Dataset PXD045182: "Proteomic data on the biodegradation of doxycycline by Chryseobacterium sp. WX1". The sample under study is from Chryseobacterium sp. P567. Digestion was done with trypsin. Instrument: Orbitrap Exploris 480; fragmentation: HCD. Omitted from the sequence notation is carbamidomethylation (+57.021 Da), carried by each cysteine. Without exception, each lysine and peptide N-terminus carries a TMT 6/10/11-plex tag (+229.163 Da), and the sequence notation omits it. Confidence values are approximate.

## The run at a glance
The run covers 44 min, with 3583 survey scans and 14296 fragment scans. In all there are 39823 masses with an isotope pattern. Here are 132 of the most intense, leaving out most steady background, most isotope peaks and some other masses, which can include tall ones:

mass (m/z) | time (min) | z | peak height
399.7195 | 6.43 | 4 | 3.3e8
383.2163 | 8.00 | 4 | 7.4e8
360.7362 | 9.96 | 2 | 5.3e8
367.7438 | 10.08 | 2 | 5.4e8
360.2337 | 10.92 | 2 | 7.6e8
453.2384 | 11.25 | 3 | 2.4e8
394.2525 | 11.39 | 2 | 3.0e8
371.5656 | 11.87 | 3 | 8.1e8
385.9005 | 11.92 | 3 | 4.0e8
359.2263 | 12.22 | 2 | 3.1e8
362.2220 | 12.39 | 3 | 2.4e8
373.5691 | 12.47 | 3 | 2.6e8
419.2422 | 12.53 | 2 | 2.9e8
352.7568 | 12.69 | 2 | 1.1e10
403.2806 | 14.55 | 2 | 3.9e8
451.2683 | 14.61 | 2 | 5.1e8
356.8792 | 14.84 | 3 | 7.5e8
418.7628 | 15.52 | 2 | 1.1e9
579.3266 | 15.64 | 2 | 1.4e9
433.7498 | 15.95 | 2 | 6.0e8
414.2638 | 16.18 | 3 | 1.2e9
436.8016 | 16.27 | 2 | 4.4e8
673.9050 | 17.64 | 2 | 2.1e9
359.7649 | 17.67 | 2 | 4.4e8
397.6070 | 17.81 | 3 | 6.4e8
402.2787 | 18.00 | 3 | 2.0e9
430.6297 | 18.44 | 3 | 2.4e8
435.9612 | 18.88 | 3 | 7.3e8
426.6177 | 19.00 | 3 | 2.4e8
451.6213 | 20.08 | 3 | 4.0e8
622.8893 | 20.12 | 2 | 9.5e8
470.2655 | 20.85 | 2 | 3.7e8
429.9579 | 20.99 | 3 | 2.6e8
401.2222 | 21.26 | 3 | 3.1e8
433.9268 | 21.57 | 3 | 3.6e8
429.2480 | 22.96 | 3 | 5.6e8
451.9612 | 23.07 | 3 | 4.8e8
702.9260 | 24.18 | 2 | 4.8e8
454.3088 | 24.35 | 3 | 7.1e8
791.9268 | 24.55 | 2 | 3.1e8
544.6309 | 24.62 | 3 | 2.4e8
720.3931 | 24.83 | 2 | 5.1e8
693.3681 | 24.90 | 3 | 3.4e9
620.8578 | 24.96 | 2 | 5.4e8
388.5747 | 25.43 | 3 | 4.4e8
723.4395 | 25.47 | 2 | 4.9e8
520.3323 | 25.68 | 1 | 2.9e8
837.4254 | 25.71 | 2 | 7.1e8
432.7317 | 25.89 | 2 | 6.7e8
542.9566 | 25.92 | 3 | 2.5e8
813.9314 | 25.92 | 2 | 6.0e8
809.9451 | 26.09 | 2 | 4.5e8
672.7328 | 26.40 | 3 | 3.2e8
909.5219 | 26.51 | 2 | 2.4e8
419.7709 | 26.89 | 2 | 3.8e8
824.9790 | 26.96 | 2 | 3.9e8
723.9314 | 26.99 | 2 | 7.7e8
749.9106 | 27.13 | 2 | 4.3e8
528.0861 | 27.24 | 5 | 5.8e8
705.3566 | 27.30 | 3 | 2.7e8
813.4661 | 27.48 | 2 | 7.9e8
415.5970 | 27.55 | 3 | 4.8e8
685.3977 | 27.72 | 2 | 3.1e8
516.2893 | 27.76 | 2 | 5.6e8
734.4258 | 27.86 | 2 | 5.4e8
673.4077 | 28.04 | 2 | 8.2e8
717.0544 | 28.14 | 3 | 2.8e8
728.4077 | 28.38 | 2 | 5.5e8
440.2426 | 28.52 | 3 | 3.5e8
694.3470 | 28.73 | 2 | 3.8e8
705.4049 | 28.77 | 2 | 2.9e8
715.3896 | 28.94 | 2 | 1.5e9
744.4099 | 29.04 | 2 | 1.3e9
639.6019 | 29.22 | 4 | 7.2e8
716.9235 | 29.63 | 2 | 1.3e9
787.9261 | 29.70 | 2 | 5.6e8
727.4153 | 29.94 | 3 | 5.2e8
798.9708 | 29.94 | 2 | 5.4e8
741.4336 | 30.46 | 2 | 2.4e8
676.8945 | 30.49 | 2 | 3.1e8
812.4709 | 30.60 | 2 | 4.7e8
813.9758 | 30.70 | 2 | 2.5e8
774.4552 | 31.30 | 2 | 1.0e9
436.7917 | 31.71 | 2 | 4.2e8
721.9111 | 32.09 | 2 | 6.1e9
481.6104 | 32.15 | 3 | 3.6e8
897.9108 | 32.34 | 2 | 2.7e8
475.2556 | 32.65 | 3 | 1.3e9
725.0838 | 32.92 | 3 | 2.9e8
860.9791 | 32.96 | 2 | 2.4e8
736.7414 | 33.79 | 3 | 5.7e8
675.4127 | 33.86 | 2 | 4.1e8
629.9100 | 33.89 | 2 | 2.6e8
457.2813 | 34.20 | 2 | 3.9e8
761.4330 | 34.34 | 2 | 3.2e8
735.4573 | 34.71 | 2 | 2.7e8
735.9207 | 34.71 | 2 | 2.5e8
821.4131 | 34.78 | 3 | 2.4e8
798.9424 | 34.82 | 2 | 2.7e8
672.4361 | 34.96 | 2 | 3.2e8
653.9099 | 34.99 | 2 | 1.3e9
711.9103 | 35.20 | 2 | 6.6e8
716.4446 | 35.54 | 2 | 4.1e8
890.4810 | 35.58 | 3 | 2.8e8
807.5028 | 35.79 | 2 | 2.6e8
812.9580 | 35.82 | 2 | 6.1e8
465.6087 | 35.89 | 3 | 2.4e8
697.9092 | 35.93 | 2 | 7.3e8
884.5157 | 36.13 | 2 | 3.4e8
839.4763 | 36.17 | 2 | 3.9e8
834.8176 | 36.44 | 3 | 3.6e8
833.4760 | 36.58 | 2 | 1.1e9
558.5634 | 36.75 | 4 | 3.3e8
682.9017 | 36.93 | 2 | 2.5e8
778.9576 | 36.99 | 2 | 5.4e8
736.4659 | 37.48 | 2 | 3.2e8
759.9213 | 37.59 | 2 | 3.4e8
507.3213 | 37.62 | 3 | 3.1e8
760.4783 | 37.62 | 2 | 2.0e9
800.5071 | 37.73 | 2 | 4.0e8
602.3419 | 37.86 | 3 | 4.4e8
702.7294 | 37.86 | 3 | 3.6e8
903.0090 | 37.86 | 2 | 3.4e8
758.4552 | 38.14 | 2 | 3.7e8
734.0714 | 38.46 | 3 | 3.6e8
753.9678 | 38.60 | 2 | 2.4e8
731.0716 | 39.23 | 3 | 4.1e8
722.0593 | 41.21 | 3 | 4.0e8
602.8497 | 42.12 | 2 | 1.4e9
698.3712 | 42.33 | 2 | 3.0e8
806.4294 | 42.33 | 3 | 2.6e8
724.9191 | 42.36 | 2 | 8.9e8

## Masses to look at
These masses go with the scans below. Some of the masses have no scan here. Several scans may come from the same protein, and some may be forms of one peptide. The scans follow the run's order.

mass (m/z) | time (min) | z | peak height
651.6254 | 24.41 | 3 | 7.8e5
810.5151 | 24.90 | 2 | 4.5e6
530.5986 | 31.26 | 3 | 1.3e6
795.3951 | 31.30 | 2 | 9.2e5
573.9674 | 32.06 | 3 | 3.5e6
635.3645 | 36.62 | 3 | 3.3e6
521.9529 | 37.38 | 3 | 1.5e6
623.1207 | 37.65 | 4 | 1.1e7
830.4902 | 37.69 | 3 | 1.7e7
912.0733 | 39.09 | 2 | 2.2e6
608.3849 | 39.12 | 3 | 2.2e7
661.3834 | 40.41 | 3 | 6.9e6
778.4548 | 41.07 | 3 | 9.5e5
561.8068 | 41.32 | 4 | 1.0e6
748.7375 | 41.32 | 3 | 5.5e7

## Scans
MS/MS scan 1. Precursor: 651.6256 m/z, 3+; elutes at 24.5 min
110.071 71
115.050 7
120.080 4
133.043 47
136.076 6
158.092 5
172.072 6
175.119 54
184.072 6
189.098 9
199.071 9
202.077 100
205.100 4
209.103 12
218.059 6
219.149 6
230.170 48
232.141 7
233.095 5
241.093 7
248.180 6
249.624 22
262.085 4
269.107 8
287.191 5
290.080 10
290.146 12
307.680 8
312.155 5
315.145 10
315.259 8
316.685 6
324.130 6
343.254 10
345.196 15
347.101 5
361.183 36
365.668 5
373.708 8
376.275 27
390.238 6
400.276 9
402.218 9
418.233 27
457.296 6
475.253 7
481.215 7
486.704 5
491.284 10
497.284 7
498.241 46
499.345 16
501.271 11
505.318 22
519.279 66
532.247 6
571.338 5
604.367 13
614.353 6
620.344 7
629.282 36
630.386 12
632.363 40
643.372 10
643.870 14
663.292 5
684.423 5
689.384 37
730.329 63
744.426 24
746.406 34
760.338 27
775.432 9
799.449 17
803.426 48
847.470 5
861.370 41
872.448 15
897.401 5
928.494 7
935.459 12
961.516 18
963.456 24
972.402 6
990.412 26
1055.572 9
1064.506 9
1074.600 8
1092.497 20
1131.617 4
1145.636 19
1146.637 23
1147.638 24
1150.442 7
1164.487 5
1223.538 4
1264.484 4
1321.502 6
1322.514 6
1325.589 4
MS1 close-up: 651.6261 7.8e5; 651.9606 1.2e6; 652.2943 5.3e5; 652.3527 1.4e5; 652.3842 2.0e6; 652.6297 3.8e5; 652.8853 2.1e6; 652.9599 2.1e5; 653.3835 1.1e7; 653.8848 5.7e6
Putative peptide: GMTLGGGCEMTMHADR
ID confidence: 99%
Source protein: 3-hydroxyacyl-CoA dehydrogenase/enoyl-CoA hydratase family protein (EU348_21955, A0A411DTQ5, Chryseobacterium indologenes)
Explained peaks: 110.071 is immonium H | 519.279 is b3 | 730.329 is y6 | 175.119 is y1 | 803.426 is b7 | 230.170 is intact tag | 133.043 is immonium C(cam) | 498.241 is y4 | 861.370 is y7 | 632.363 is b4 | 689.384 is b5 | 361.183 is y3 | 629.282 is y5 | 746.406 is b6 | 418.233 is b2 | 990.412 is y8 | 963.456 is b8 | 249.624 is y4(2+) | 1092.497 is b9 | 604.367 is a4 | 935.459 is a8 | 290.146 is y2 | 209.103 is HA internal | 501.271 is b3-H2O | 491.284 is a3 | 290.080 is CE internal | 315.145 is y5(2+) | 1064.506 is a9 | 775.432 is a7 | 269.107 is MH internal | 481.215 is y4-NH3 | 115.050 is GG internal | 1150.442 is y9 | 324.130 is HAD internal | 218.059 is GC internal | 390.238 is a2 | 1322.514 is y12 13C | 172.072 is GGG internal | 972.402 is y8-H2O | 614.353 is b4-H2O | 1321.502 is y12 | 287.191 is b1 | 233.095 is MT internal | 347.101 is GCE internal | 365.668 is y6(2+) | 158.092 is y1-NH3 | 486.704 is y8-H2O(2+) | 1223.538 is b10 | 205.100 is MT-CO internal | 262.085 is CE-CO internal | 1264.484 is y11

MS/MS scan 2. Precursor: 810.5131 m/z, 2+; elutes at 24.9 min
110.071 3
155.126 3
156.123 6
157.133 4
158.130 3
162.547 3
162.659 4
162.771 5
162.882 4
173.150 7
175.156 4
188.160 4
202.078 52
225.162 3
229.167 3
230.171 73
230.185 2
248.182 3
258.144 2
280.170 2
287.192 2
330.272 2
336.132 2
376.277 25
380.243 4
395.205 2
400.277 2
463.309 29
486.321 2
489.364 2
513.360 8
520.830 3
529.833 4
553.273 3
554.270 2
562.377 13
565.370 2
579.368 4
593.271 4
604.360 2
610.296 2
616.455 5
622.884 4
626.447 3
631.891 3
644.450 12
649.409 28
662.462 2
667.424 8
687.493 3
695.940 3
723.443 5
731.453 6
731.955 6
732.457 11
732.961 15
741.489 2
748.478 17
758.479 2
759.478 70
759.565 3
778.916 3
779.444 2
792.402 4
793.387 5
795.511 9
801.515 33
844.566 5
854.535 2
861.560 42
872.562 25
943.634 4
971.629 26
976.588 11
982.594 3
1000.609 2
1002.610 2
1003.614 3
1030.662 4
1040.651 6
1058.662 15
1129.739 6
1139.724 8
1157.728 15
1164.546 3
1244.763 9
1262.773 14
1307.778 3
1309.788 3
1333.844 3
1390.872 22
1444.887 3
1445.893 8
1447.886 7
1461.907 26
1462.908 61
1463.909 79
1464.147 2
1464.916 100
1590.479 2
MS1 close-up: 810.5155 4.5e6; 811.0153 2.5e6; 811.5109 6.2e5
Putative peptide: GKDIVSVSK
ID confidence: 90%
Source protein: 3-hydroxyacyl-CoA dehydrogenase/enoyl-CoA hydratase family protein (EU348_21955, A0A411DTQ5, Chryseobacterium indologenes)
Explained peaks: 230.171 is intact tag | 759.478 is b3 | 861.560 is y6 | 801.515 is prec-H2O(2+) | 463.309 is y2 | 649.409 is y4 | 971.629 is b5 | 872.562 is b4 | 376.277 is y1 | 748.478 is y5 | 1058.662 is b6 | 1157.728 is b7 | 562.377 is y3 | 644.450 is b2 | 976.588 is y7 | 1244.763 is b8 | 1139.724 is b7-H2O | 667.424 is y8(2+) | 1040.651 is b6-H2O | 731.453 is y5-NH3 | 1129.739 is a7 | 616.455 is a2 | 844.566 is a4 | 943.634 is a5 | 529.833 is b6(2+) | 622.884 is b8(2+) | 579.368 is b7(2+) | 1030.662 is a6 | 520.830 is b6-H2O(2+) | 1333.844 is y8 | 287.192 is b1 | 486.321 is b5(2+)

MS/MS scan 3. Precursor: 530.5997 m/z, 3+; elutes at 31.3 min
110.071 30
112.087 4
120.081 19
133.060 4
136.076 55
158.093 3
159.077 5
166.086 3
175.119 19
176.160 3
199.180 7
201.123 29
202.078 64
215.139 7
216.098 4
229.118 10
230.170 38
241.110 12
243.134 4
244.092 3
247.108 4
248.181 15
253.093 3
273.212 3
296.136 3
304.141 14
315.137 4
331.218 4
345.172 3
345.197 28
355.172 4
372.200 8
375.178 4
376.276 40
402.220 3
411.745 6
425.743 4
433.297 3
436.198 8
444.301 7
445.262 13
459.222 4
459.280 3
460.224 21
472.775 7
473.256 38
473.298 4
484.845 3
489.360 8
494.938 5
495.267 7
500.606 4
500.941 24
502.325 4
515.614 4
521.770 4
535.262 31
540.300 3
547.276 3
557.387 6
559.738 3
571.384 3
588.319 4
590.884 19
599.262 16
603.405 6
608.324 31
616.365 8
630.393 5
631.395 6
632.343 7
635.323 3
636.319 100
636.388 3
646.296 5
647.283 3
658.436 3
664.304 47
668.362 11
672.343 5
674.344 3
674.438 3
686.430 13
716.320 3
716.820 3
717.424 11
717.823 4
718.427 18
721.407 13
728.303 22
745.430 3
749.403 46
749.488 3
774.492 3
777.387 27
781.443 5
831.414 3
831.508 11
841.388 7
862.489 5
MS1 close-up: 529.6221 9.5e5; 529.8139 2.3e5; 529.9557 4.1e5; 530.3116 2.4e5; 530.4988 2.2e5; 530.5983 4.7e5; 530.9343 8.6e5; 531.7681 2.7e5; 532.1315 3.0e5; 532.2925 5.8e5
Putative peptide: N(deam)GAYLLEYNM(ox)R
ID confidence: 99%
Source protein: Phosphoribosylamine--glycine ligase (purD, A0A411DLZ5, Chryseobacterium indologenes)
Explained peaks: 636.319 is b4 | 136.076 is immonium Y | 664.304 is y5-CH4SO | 749.403 is b5 | 230.170 is intact tag | 473.256 is b3 | 535.262 is y4-CH4SO | 608.324 is a4 | 345.197 is b1 | 777.387 is y6-CH4SO | 728.303 is y5 | 175.119 is y1 | 599.262 is y4 | 304.141 is y2-H2O | 445.262 is a3 | 721.407 is a5 | 436.198 is y3 | 372.200 is y3-CH4SO | 841.388 is y6 | 862.489 is b6 | 112.087 is immonium R-NH3 | 402.220 is b2 | 158.093 is y1-NH3

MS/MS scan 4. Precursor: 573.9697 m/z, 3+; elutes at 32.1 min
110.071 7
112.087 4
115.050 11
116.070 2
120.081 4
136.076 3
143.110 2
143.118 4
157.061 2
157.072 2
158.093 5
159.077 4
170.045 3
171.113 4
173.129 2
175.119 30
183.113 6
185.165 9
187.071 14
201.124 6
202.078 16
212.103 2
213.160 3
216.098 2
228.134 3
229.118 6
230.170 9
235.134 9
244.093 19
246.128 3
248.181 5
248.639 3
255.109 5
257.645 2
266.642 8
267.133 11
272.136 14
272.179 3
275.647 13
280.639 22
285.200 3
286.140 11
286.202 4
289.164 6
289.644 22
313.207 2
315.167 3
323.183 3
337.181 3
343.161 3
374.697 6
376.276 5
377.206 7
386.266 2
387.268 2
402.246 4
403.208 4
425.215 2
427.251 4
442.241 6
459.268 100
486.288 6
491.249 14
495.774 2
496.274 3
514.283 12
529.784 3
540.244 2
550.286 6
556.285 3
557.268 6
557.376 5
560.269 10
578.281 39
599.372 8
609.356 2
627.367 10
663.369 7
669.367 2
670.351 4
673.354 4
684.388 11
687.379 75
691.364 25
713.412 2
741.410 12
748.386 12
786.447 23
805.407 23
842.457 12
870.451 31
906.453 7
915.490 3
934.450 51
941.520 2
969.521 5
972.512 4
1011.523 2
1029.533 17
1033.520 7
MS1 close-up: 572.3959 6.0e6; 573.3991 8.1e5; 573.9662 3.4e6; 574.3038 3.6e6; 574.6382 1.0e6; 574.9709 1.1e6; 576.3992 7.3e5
Putative peptide: M(ox)NSLGGEVLDGLNR
ID confidence: 99%
Source protein: 3-hydroxyacyl-CoA dehydrogenase/enoyl-CoA hydratase family protein (EU348_21955, A0A411DTQ5, Chryseobacterium indologenes)
Explained peaks: 459.268 is y4 | 687.379 is y6 | 934.450 is b7 | 578.281 is b3 | 870.451 is b7-CH4SO | 175.119 is y1 | 691.364 is b4 | 786.447 is y7 | 805.407 is b6 | 244.093 is GGE internal | 1029.533 is y10 | 187.071 is GE internal | 272.136 is y2-NH3 | 491.249 is b2 | 514.283 is b3-CH4SO | 741.410 is b6-CH4SO | 748.386 is b5 | 684.388 is b5-CH4SO | 115.050 is GG internal | 286.140 is GEV internal | 627.367 is b4-CH4SO | 560.269 is b3-H2O | 230.170 is intact tag | 185.165 is VL-CO internal | 663.369 is a4 | 1033.520 is b8 | 906.453 is a7 | 377.206 is b1 | 550.286 is a3 | 229.118 is EV internal | 557.268 is y5-NH3 | 183.113 is SL-H2O internal | 289.164 is y2 | 201.124 is SL internal | 442.241 is y4-NH3 | 158.093 is y1-NH3 | 969.521 is b8-CH4SO | 972.512 is y9 | 427.251 is b2-CH4SO | 171.113 is LG internal | 670.351 is y6-NH3 | 143.118 is LG-CO internal | 402.246 is y3 | 112.087 is immonium R-NH3 | 159.077 is GE-CO internal | 673.354 is b4-H2O | 556.285 is y5-H2O | 915.490 is y8 | 213.160 is VL internal | 315.167 is NSL internal | 343.161 is GGEV internal | 228.134 is LN internal | 173.129 is SL-CO internal | 1011.523 is y10-H2O | 669.367 is y6-H2O

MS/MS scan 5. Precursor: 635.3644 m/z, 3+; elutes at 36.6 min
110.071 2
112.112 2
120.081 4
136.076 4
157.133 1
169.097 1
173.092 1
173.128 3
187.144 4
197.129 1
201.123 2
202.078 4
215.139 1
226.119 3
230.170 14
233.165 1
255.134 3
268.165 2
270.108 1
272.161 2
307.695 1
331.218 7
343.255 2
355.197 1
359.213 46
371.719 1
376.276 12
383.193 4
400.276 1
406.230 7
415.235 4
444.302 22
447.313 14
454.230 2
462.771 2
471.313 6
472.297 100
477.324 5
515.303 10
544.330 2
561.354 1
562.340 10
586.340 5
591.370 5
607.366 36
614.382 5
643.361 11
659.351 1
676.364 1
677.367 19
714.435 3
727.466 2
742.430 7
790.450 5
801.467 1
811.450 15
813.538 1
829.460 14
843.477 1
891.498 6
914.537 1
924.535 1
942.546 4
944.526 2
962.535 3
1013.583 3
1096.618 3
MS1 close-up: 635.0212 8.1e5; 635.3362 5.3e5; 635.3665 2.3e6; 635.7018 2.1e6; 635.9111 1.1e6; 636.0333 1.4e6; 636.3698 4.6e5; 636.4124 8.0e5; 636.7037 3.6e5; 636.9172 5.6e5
Putative peptide: IGN(deam)AGVSIATLDDAK
ID confidence: 99%
Source protein: a variant or close relative of Fused isobutyryl-CoA mutase (icmF, A0A411DI16, Chryseobacterium indologenes)
Explained peaks: 677.367 is y4 | 811.450 is b7-H2O | 230.170 is intact tag | 447.313 is y2 | 829.460 is b7 | 376.276 is y1 | 643.361 is b5 | 562.340 is y3 | 515.303 is b3 | 742.430 is b6 | 891.498 is y6 | 586.340 is b4 | 790.450 is y5 | 942.546 is b8 | 1096.618 is b10-H2O | 962.535 is y7 | 1013.583 is b9 | 714.435 is a6 | 944.526 is y7-H2O | 272.161 is SIA internal | 544.330 is y3-H2O | 343.255 is b1 | 801.467 is a7 | 924.535 is b8-H2O | 659.351 is y4-H2O | 400.276 is b2

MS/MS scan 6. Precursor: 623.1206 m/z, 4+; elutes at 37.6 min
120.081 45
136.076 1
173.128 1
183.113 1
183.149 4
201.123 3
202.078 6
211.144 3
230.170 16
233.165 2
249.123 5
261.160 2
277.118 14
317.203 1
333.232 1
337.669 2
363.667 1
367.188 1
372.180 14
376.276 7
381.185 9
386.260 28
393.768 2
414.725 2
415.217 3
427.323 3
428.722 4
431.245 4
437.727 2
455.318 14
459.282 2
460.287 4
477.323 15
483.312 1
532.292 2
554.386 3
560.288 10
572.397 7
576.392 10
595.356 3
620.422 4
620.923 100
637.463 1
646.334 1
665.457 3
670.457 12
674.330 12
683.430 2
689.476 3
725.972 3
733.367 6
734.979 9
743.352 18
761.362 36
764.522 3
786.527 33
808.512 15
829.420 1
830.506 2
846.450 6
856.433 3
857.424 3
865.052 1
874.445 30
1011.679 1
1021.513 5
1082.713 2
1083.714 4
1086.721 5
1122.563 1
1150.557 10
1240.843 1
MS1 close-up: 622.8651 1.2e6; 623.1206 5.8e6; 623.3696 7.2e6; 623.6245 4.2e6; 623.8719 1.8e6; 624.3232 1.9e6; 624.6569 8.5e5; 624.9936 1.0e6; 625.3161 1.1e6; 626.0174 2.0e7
Putative peptide: SNENSLFEVPKPLVTK
ID confidence: 99%
Source protein: Flavin reductase family protein (EU348_15495, A0A411DQ53, Chryseobacterium indologenes)
Explained peaks: 620.923 is y7(2+) | 120.081 is immonium F | 761.362 is b5 | 786.527 is y5 | 874.445 is b6 | 743.352 is b5-H2O | 230.170 is intact tag | 477.323 is y2 | 808.512 is y10(2+) | 455.318 is PK internal | 277.118 is FE internal | 674.330 is b4 | 670.457 is y8(2+) | 576.392 is y3 | 560.288 is b3 | 1150.557 is b8 | 734.979 is y9(2+) | 376.276 is y1 | 572.397 is y6(2+) | 846.450 is a6 | 733.367 is a5 | 1021.513 is b7 | 249.123 is FE-CO internal | 431.245 is b2 | 183.149 is PL-CO internal | 211.144 is PL internal | 689.476 is y4 | 856.433 is b6-H2O | 857.424 is b6-NH3 | 764.522 is PKPLV internal | 427.323 is PK-CO internal | 201.123 is SL internal | 554.386 is VPK internal | 665.457 is PKPL internal | 725.972 is y9-H2O(2+) | 683.430 is EVPK internal | 393.768 is y5(2+) | 532.292 is a3 | 261.160 is LF internal | 233.165 is LF-CO internal | 1122.563 is a8 | 865.052 is y11(2+) | 183.113 is SL-H2O internal | 317.203 is b1 | 1240.843 is y7 | 646.334 is a4 | 173.128 is SL-CO internal

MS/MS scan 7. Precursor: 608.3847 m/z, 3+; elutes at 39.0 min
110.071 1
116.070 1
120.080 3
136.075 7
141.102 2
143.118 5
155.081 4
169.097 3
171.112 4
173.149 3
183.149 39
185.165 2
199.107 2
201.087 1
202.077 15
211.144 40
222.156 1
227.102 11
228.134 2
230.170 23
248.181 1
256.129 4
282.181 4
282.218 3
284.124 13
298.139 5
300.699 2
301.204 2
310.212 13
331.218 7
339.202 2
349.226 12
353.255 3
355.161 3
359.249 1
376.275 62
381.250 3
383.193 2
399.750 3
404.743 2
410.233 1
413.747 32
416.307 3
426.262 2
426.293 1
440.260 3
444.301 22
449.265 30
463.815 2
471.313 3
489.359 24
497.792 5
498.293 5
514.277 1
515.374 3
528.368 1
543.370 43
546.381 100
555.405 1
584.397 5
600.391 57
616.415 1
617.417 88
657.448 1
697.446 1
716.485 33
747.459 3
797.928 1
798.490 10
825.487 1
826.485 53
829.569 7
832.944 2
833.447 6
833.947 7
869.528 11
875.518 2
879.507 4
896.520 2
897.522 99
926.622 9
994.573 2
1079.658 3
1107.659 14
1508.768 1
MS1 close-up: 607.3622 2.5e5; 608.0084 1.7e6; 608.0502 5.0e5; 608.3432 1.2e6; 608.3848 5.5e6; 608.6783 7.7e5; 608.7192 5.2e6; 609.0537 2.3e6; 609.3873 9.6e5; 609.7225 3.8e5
Putative peptide: TIVGPEAPLVAGIK
ID confidence: 70%
Next best: TIVGPEAPLVAGLK 30%
The I/L forms fit the peaks equally well.
Source protein: Phosphoribosylamine--glycine ligase (purD, A0A411DLZ5, Chryseobacterium indologenes)
Explained peaks, assuming the first: 546.381 is y3 | 897.522 is b7 | 617.417 is y4 | 376.275 is y1 | 600.391 is b4 | 826.485 is b6 | 543.370 is b3 | 211.144 is PL internal | 183.149 is PL-CO internal | 716.485 is y5 | 489.359 is y2 | 230.170 is intact tag | 444.301 is b2 | 1107.659 is b9 | 310.212 is PLV internal | 284.124 is GPE internal | 227.102 is PE internal | 869.528 is a7 | 798.490 is a6 | 926.622 is y7 | 331.218 is b1 | 829.569 is y6 | 143.118 is VA-CO internal | 298.139 is PEA internal | 879.507 is b7-H2O | 282.181 is APL internal | 155.081 is GP internal | 171.112 is VA internal | 416.307 is a2 | 381.250 is APLV internal | 515.374 is a3 | 355.161 is GPEA internal | 169.097 is AP internal | 1079.658 is a9 | 463.815 is y7(2+) | 228.134 is VAG internal | 300.699 is y4-NH3(2+) | 199.107 is PE-CO internal | 994.573 is b8 | 141.102 is AP-CO internal | 383.193 is VGPE internal | 359.249 is y1-NH3 | 201.087 is EA internal | 426.293 is b2-H2O | 528.368 is y3-H2O | 697.446 is b5

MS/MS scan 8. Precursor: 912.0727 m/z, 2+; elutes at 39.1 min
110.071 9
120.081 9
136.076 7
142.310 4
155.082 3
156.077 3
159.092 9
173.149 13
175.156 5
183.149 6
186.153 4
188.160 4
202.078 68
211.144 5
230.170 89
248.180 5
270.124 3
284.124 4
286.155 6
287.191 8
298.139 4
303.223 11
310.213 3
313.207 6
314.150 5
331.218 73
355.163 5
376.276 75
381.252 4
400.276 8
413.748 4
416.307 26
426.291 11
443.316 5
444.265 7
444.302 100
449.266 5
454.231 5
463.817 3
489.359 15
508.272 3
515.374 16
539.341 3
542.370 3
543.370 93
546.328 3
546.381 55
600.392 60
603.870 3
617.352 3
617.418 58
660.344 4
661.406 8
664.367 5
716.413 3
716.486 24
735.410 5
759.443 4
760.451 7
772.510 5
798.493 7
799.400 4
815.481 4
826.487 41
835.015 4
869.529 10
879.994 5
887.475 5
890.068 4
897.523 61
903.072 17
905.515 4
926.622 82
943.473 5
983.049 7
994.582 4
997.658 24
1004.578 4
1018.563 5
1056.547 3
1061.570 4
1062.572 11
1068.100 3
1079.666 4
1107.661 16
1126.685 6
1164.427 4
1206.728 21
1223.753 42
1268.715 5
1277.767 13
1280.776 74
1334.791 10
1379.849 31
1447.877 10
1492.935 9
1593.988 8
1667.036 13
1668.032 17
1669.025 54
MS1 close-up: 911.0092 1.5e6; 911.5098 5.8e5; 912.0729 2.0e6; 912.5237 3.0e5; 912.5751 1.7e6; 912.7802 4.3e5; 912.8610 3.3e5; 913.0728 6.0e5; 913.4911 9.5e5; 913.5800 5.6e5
Putative peptide: TIVGPEAPLVAGIK
ID confidence: 70%
Next best: TIVGPEAPLVAGLK 30%
The I/L forms fit the peaks equally well.
Source protein: Phosphoribosylamine--glycine ligase (purD, A0A411DLZ5, Chryseobacterium indologenes)
Explained peaks, assuming the first: 444.302 is b2 | 543.370 is b3 | 230.170 is intact tag | 926.622 is y7 | 376.276 is y1 | 1280.776 is y11 | 331.218 is b1 | 897.523 is b7 | 600.392 is b4 | 617.418 is y4 | 546.381 is y3 | 1223.753 is y10 | 826.487 is b6 | 1379.849 is y12 | 416.307 is a2 | 716.486 is y5 | 997.658 is y8 | 1206.728 is b10 | 903.072 is prec-H2O(2+) | 515.374 is a3 | 1107.661 is b9 | 489.359 is y2 | 1277.767 is b11 | 426.291 is b2-H2O | 303.223 is a1 | 869.529 is a7 | 1334.791 is b12 | 1447.877 is b13 | 1492.935 is y13 | 798.493 is a6 | 183.149 is PL-CO internal | 355.163 is GPEA internal | 211.144 is PL internal | 284.124 is GPE internal | 1079.666 is a9 | 298.139 is PEA internal | 381.252 is APLV internal | 994.582 is b8 | 463.817 is y7(2+) | 310.213 is PLV internal | 155.082 is GP internal | 603.870 is y10-NH3(2+) | 508.272 is PEAPL internal

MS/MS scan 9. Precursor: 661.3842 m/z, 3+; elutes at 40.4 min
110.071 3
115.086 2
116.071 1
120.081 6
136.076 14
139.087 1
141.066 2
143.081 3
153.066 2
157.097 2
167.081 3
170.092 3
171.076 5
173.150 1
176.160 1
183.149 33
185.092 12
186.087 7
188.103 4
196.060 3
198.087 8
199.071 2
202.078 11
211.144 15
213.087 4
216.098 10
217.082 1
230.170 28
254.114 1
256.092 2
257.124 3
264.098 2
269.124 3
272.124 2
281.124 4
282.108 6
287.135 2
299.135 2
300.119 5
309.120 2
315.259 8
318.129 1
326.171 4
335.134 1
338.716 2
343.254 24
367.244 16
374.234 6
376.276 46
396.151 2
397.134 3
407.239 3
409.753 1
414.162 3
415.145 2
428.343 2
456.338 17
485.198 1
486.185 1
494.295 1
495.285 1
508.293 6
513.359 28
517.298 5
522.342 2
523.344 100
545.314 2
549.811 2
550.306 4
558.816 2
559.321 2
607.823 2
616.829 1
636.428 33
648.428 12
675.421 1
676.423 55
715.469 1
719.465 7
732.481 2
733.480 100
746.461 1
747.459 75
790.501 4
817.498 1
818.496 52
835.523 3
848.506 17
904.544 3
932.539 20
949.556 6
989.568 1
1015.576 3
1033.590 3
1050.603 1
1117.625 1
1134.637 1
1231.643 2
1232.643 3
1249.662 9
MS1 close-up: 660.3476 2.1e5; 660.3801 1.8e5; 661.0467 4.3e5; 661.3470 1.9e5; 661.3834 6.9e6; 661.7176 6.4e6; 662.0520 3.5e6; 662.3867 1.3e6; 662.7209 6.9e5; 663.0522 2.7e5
Putative peptide: IIGYAANTTDPLFK
ID confidence: 99%
Source protein: Uncharacterized protein (EU348_16545, A0A411DQR7, Chryseobacterium indologenes)
Explained peaks: 733.480 is y4 | 523.344 is y2 | 747.459 is b5 | 676.423 is b4 | 818.496 is b6 | 376.276 is y1 | 636.428 is y3 | 183.149 is PL-CO internal | 513.359 is b3 | 230.170 is intact tag | 343.254 is b1 | 932.539 is b7 | 848.506 is y5 | 456.338 is b2 | 367.244 is y4(2+) | 211.144 is PL internal | 136.076 is immonium Y | 185.092 is DP-CO internal | 648.428 is a4 | 216.098 is NT internal | 1249.662 is b10 | 315.259 is a1 | 198.087 is NT-H2O internal | 186.087 is AN internal | 719.465 is a5 | 949.556 is y6 | 120.081 is immonium F | 300.119 is TTD-H2O internal | 188.103 is NT-CO internal | 790.501 is a6 | 213.087 is DP internal | 326.171 is DPL internal | 143.081 is AA internal | 904.544 is a7 | 1232.643 is b10-NH3 | 269.124 is ANT-H2O internal | 1033.590 is b8 | 257.124 is AAN internal | 1015.576 is b8-H2O | 287.135 is ANT internal | 428.343 is a2 | 199.071 is TD-H2O internal | 115.086 is AA-CO internal | 1231.643 is b10-H2O | 1050.603 is y7 | 715.469 is y4-H2O | 1134.637 is b9 | 318.129 is TTD internal | 217.082 is TD internal

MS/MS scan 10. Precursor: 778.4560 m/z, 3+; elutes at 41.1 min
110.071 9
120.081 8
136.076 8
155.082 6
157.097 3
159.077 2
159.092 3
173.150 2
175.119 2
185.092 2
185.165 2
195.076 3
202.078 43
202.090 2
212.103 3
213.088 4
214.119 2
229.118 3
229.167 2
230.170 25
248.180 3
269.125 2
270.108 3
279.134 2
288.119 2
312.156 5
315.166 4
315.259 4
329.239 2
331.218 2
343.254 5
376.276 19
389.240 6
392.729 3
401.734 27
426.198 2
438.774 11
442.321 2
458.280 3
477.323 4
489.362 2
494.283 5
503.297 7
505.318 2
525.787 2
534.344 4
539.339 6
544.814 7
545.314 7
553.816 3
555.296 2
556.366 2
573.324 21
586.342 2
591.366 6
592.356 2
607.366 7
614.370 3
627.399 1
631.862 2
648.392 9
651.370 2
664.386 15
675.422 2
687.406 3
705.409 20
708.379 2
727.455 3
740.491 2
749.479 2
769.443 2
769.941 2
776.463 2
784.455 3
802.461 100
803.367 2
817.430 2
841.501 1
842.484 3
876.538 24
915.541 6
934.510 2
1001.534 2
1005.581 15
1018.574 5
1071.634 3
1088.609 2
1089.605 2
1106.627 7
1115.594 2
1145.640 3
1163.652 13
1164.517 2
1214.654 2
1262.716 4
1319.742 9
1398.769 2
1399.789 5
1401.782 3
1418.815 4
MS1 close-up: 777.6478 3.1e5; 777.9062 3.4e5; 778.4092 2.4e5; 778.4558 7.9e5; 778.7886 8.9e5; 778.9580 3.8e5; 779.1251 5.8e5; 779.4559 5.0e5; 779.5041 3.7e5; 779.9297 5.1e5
Putative peptide: TYIGLVETGVGVIPGGGGTK
ID confidence: 99%
Source protein: 3-hydroxyacyl-CoA dehydrogenase/enoyl-CoA hydratase family protein (EU348_21955, A0A411DTQ5, Chryseobacterium indologenes)
Explained peaks: 802.461 is y7 | 401.734 is y7(2+) | 230.170 is intact tag | 876.538 is b6 | 705.409 is y6 | 376.276 is y1 | 1005.581 is b7 | 664.386 is b4 | 1163.652 is b9 | 648.392 is y5 | 1319.742 is b11 | 136.076 is immonium Y | 1106.627 is b8 | 607.366 is b3 | 915.541 is y8 | 155.082 is PG internal | 591.366 is y4 | 494.283 is b2 | 534.344 is y3 | 1418.815 is b12 | 477.323 is y2 | 1262.716 is b10 | 315.166 is TGVG internal | 784.455 is y7-H2O | 392.729 is y7-H2O(2+) | 229.118 is VE internal | 212.103 is PGG internal | 1145.640 is b9-H2O | 157.097 is GV internal | 270.108 is ETG-H2O internal | 1071.634 is y10 | 614.370 is y12(2+) | 458.280 is y8(2+) | 331.218 is b1 | 769.941 is y15-H2O(2+) | 269.125 is PGGG internal | 159.077 is TG internal | 1088.609 is b8-H2O | 214.119 is GVG internal | 288.119 is ETG internal

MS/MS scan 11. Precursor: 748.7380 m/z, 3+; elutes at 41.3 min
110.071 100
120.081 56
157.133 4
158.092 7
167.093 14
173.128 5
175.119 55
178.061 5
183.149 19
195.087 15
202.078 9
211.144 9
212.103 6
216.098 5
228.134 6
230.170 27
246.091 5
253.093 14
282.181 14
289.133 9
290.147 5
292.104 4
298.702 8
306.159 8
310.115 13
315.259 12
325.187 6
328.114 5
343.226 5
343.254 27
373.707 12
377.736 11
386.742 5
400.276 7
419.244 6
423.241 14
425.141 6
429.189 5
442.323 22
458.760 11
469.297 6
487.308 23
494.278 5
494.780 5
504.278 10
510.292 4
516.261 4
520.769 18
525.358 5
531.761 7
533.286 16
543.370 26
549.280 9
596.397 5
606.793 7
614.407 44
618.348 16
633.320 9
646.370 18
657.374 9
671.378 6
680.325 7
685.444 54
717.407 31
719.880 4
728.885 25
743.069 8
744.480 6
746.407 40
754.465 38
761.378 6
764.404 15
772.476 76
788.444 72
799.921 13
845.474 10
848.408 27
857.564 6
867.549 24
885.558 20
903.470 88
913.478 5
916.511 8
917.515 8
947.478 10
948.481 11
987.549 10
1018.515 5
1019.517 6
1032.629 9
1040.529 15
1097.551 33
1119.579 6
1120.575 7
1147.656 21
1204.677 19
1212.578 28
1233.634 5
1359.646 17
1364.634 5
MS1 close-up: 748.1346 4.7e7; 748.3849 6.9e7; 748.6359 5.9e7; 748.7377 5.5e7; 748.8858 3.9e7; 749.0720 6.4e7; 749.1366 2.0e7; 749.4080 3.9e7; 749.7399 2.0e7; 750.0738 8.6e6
Putative peptide: IVTAASLFDGHDAAINIMR
ID confidence: 99%
Source protein: Fused isobutyryl-CoA mutase (icmF, A0A411DI16, Chryseobacterium indologenes)
Explained peaks: 110.071 is immonium H | 903.470 is y8 | 772.476 is b6 | 788.444 is y7 | 120.081 is immonium F | 175.119 is y1 | 685.444 is b5 | 614.407 is b4 | 754.465 is b6-H2O | 1097.551 is y10 | 717.407 is y6 | 1212.578 is y11 | 343.254 is b1 | 230.170 is intact tag | 543.370 is b3 | 728.885 is b12(2+) | 867.549 is b7-H2O | 442.323 is b2 | 1147.656 is b9 | 885.558 is b7 | 1204.677 is b10 | 520.769 is y9(2+) | 646.370 is y5 | 1359.646 is y12 | 533.286 is y4 | 195.087 is GH internal | 764.404 is b13(2+) | 1040.529 is y9 | 167.093 is GH-CO internal | 253.093 is HD internal | 799.921 is b14(2+) | 310.115 is DGH internal | 315.259 is a1 | 1032.629 is b8 | 289.133 is y2-NH3 | 549.280 is y10(2+) | 306.159 is y2 | 743.069 is prec-NH3(3+) | 158.092 is y1-NH3 | 680.325 is y12(2+) | 606.793 is y11(2+) | 425.141 is DGHD internal | 744.480 is a6 | 228.134 is IN internal | 857.564 is a7 | 419.244 is y3 | 671.378 is b11(2+) | 525.358 is b3-H2O | 596.397 is b4-H2O | 913.478 is b16(2+) | 719.880 is b12-H2O(2+) | 516.261 is y4-NH3

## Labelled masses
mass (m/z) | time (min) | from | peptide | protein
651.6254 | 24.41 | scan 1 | GMTLGGGCEMTMHADR | 3-hydroxyacyl-CoA dehydrogenase/enoyl-CoA hydratase family protein (A0A411DTQ5)
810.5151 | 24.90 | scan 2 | GKDIVSVSK | 3-hydroxyacyl-CoA dehydrogenase/enoyl-CoA hydratase family protein (A0A411DTQ5)
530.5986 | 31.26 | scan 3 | N(deam)GAYLLEYNM(ox)R | purD
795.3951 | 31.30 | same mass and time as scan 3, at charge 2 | N(deam)GAYLLEYNM(ox)R | purD
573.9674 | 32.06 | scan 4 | M(ox)NSLGGEVLDGLNR | 3-hydroxyacyl-CoA dehydrogenase/enoyl-CoA hydratase family protein (A0A411DTQ5)
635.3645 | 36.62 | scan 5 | IGN(deam)AGVSIATLDDAK | a variant or close relative of icmF
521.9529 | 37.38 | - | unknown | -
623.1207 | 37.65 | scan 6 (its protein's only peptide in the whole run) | SNENSLFEVPKPLVTK | Flavin reductase family protein (A0A411DQ53) (rests on one peptide)
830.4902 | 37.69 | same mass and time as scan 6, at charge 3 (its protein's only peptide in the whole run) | SNENSLFEVPKPLVTK | Flavin reductase family protein (A0A411DQ53) (rests on one peptide)
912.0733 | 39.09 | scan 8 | TIVGPEAPLVAGIK (I or L uncertain) | purD
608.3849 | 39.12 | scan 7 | TIVGPEAPLVAGIK (I or L uncertain) | purD
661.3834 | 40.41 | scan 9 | IIGYAANTTDPLFK | Uncharacterized protein (A0A411DQR7)
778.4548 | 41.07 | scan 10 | TYIGLVETGVGVIPGGGGTK | 3-hydroxyacyl-CoA dehydrogenase/enoyl-CoA hydratase family protein (A0A411DTQ5)
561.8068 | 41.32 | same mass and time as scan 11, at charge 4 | IVTAASLFDGHDAAINIMR | icmF
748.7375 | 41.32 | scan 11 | IVTAASLFDGHDAAINIMR | icmF

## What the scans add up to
- Scans 1, 2, 4 and 10: 4 peptides of 3-hydroxyacyl-CoA dehydrogenase/enoyl-CoA hydratase family protein (EU348_21955, A0A411DTQ5, Chryseobacterium indologenes). These scans cover residues 503-516, 585-600, 607-626 and 674-682 of its 797 residues.
- Scans 3, 7 and 8: 2 peptides of Phosphoribosylamine--glycine ligase (purD, A0A411DLZ5, Chryseobacterium indologenes). These scans cover residues 64-77 and 275-285 of its 412 residues.
- Scans 5 and 11: 2 peptides of Fused isobutyryl-CoA mutase (icmF, A0A411DI16, Chryseobacterium indologenes) or of its close relatives.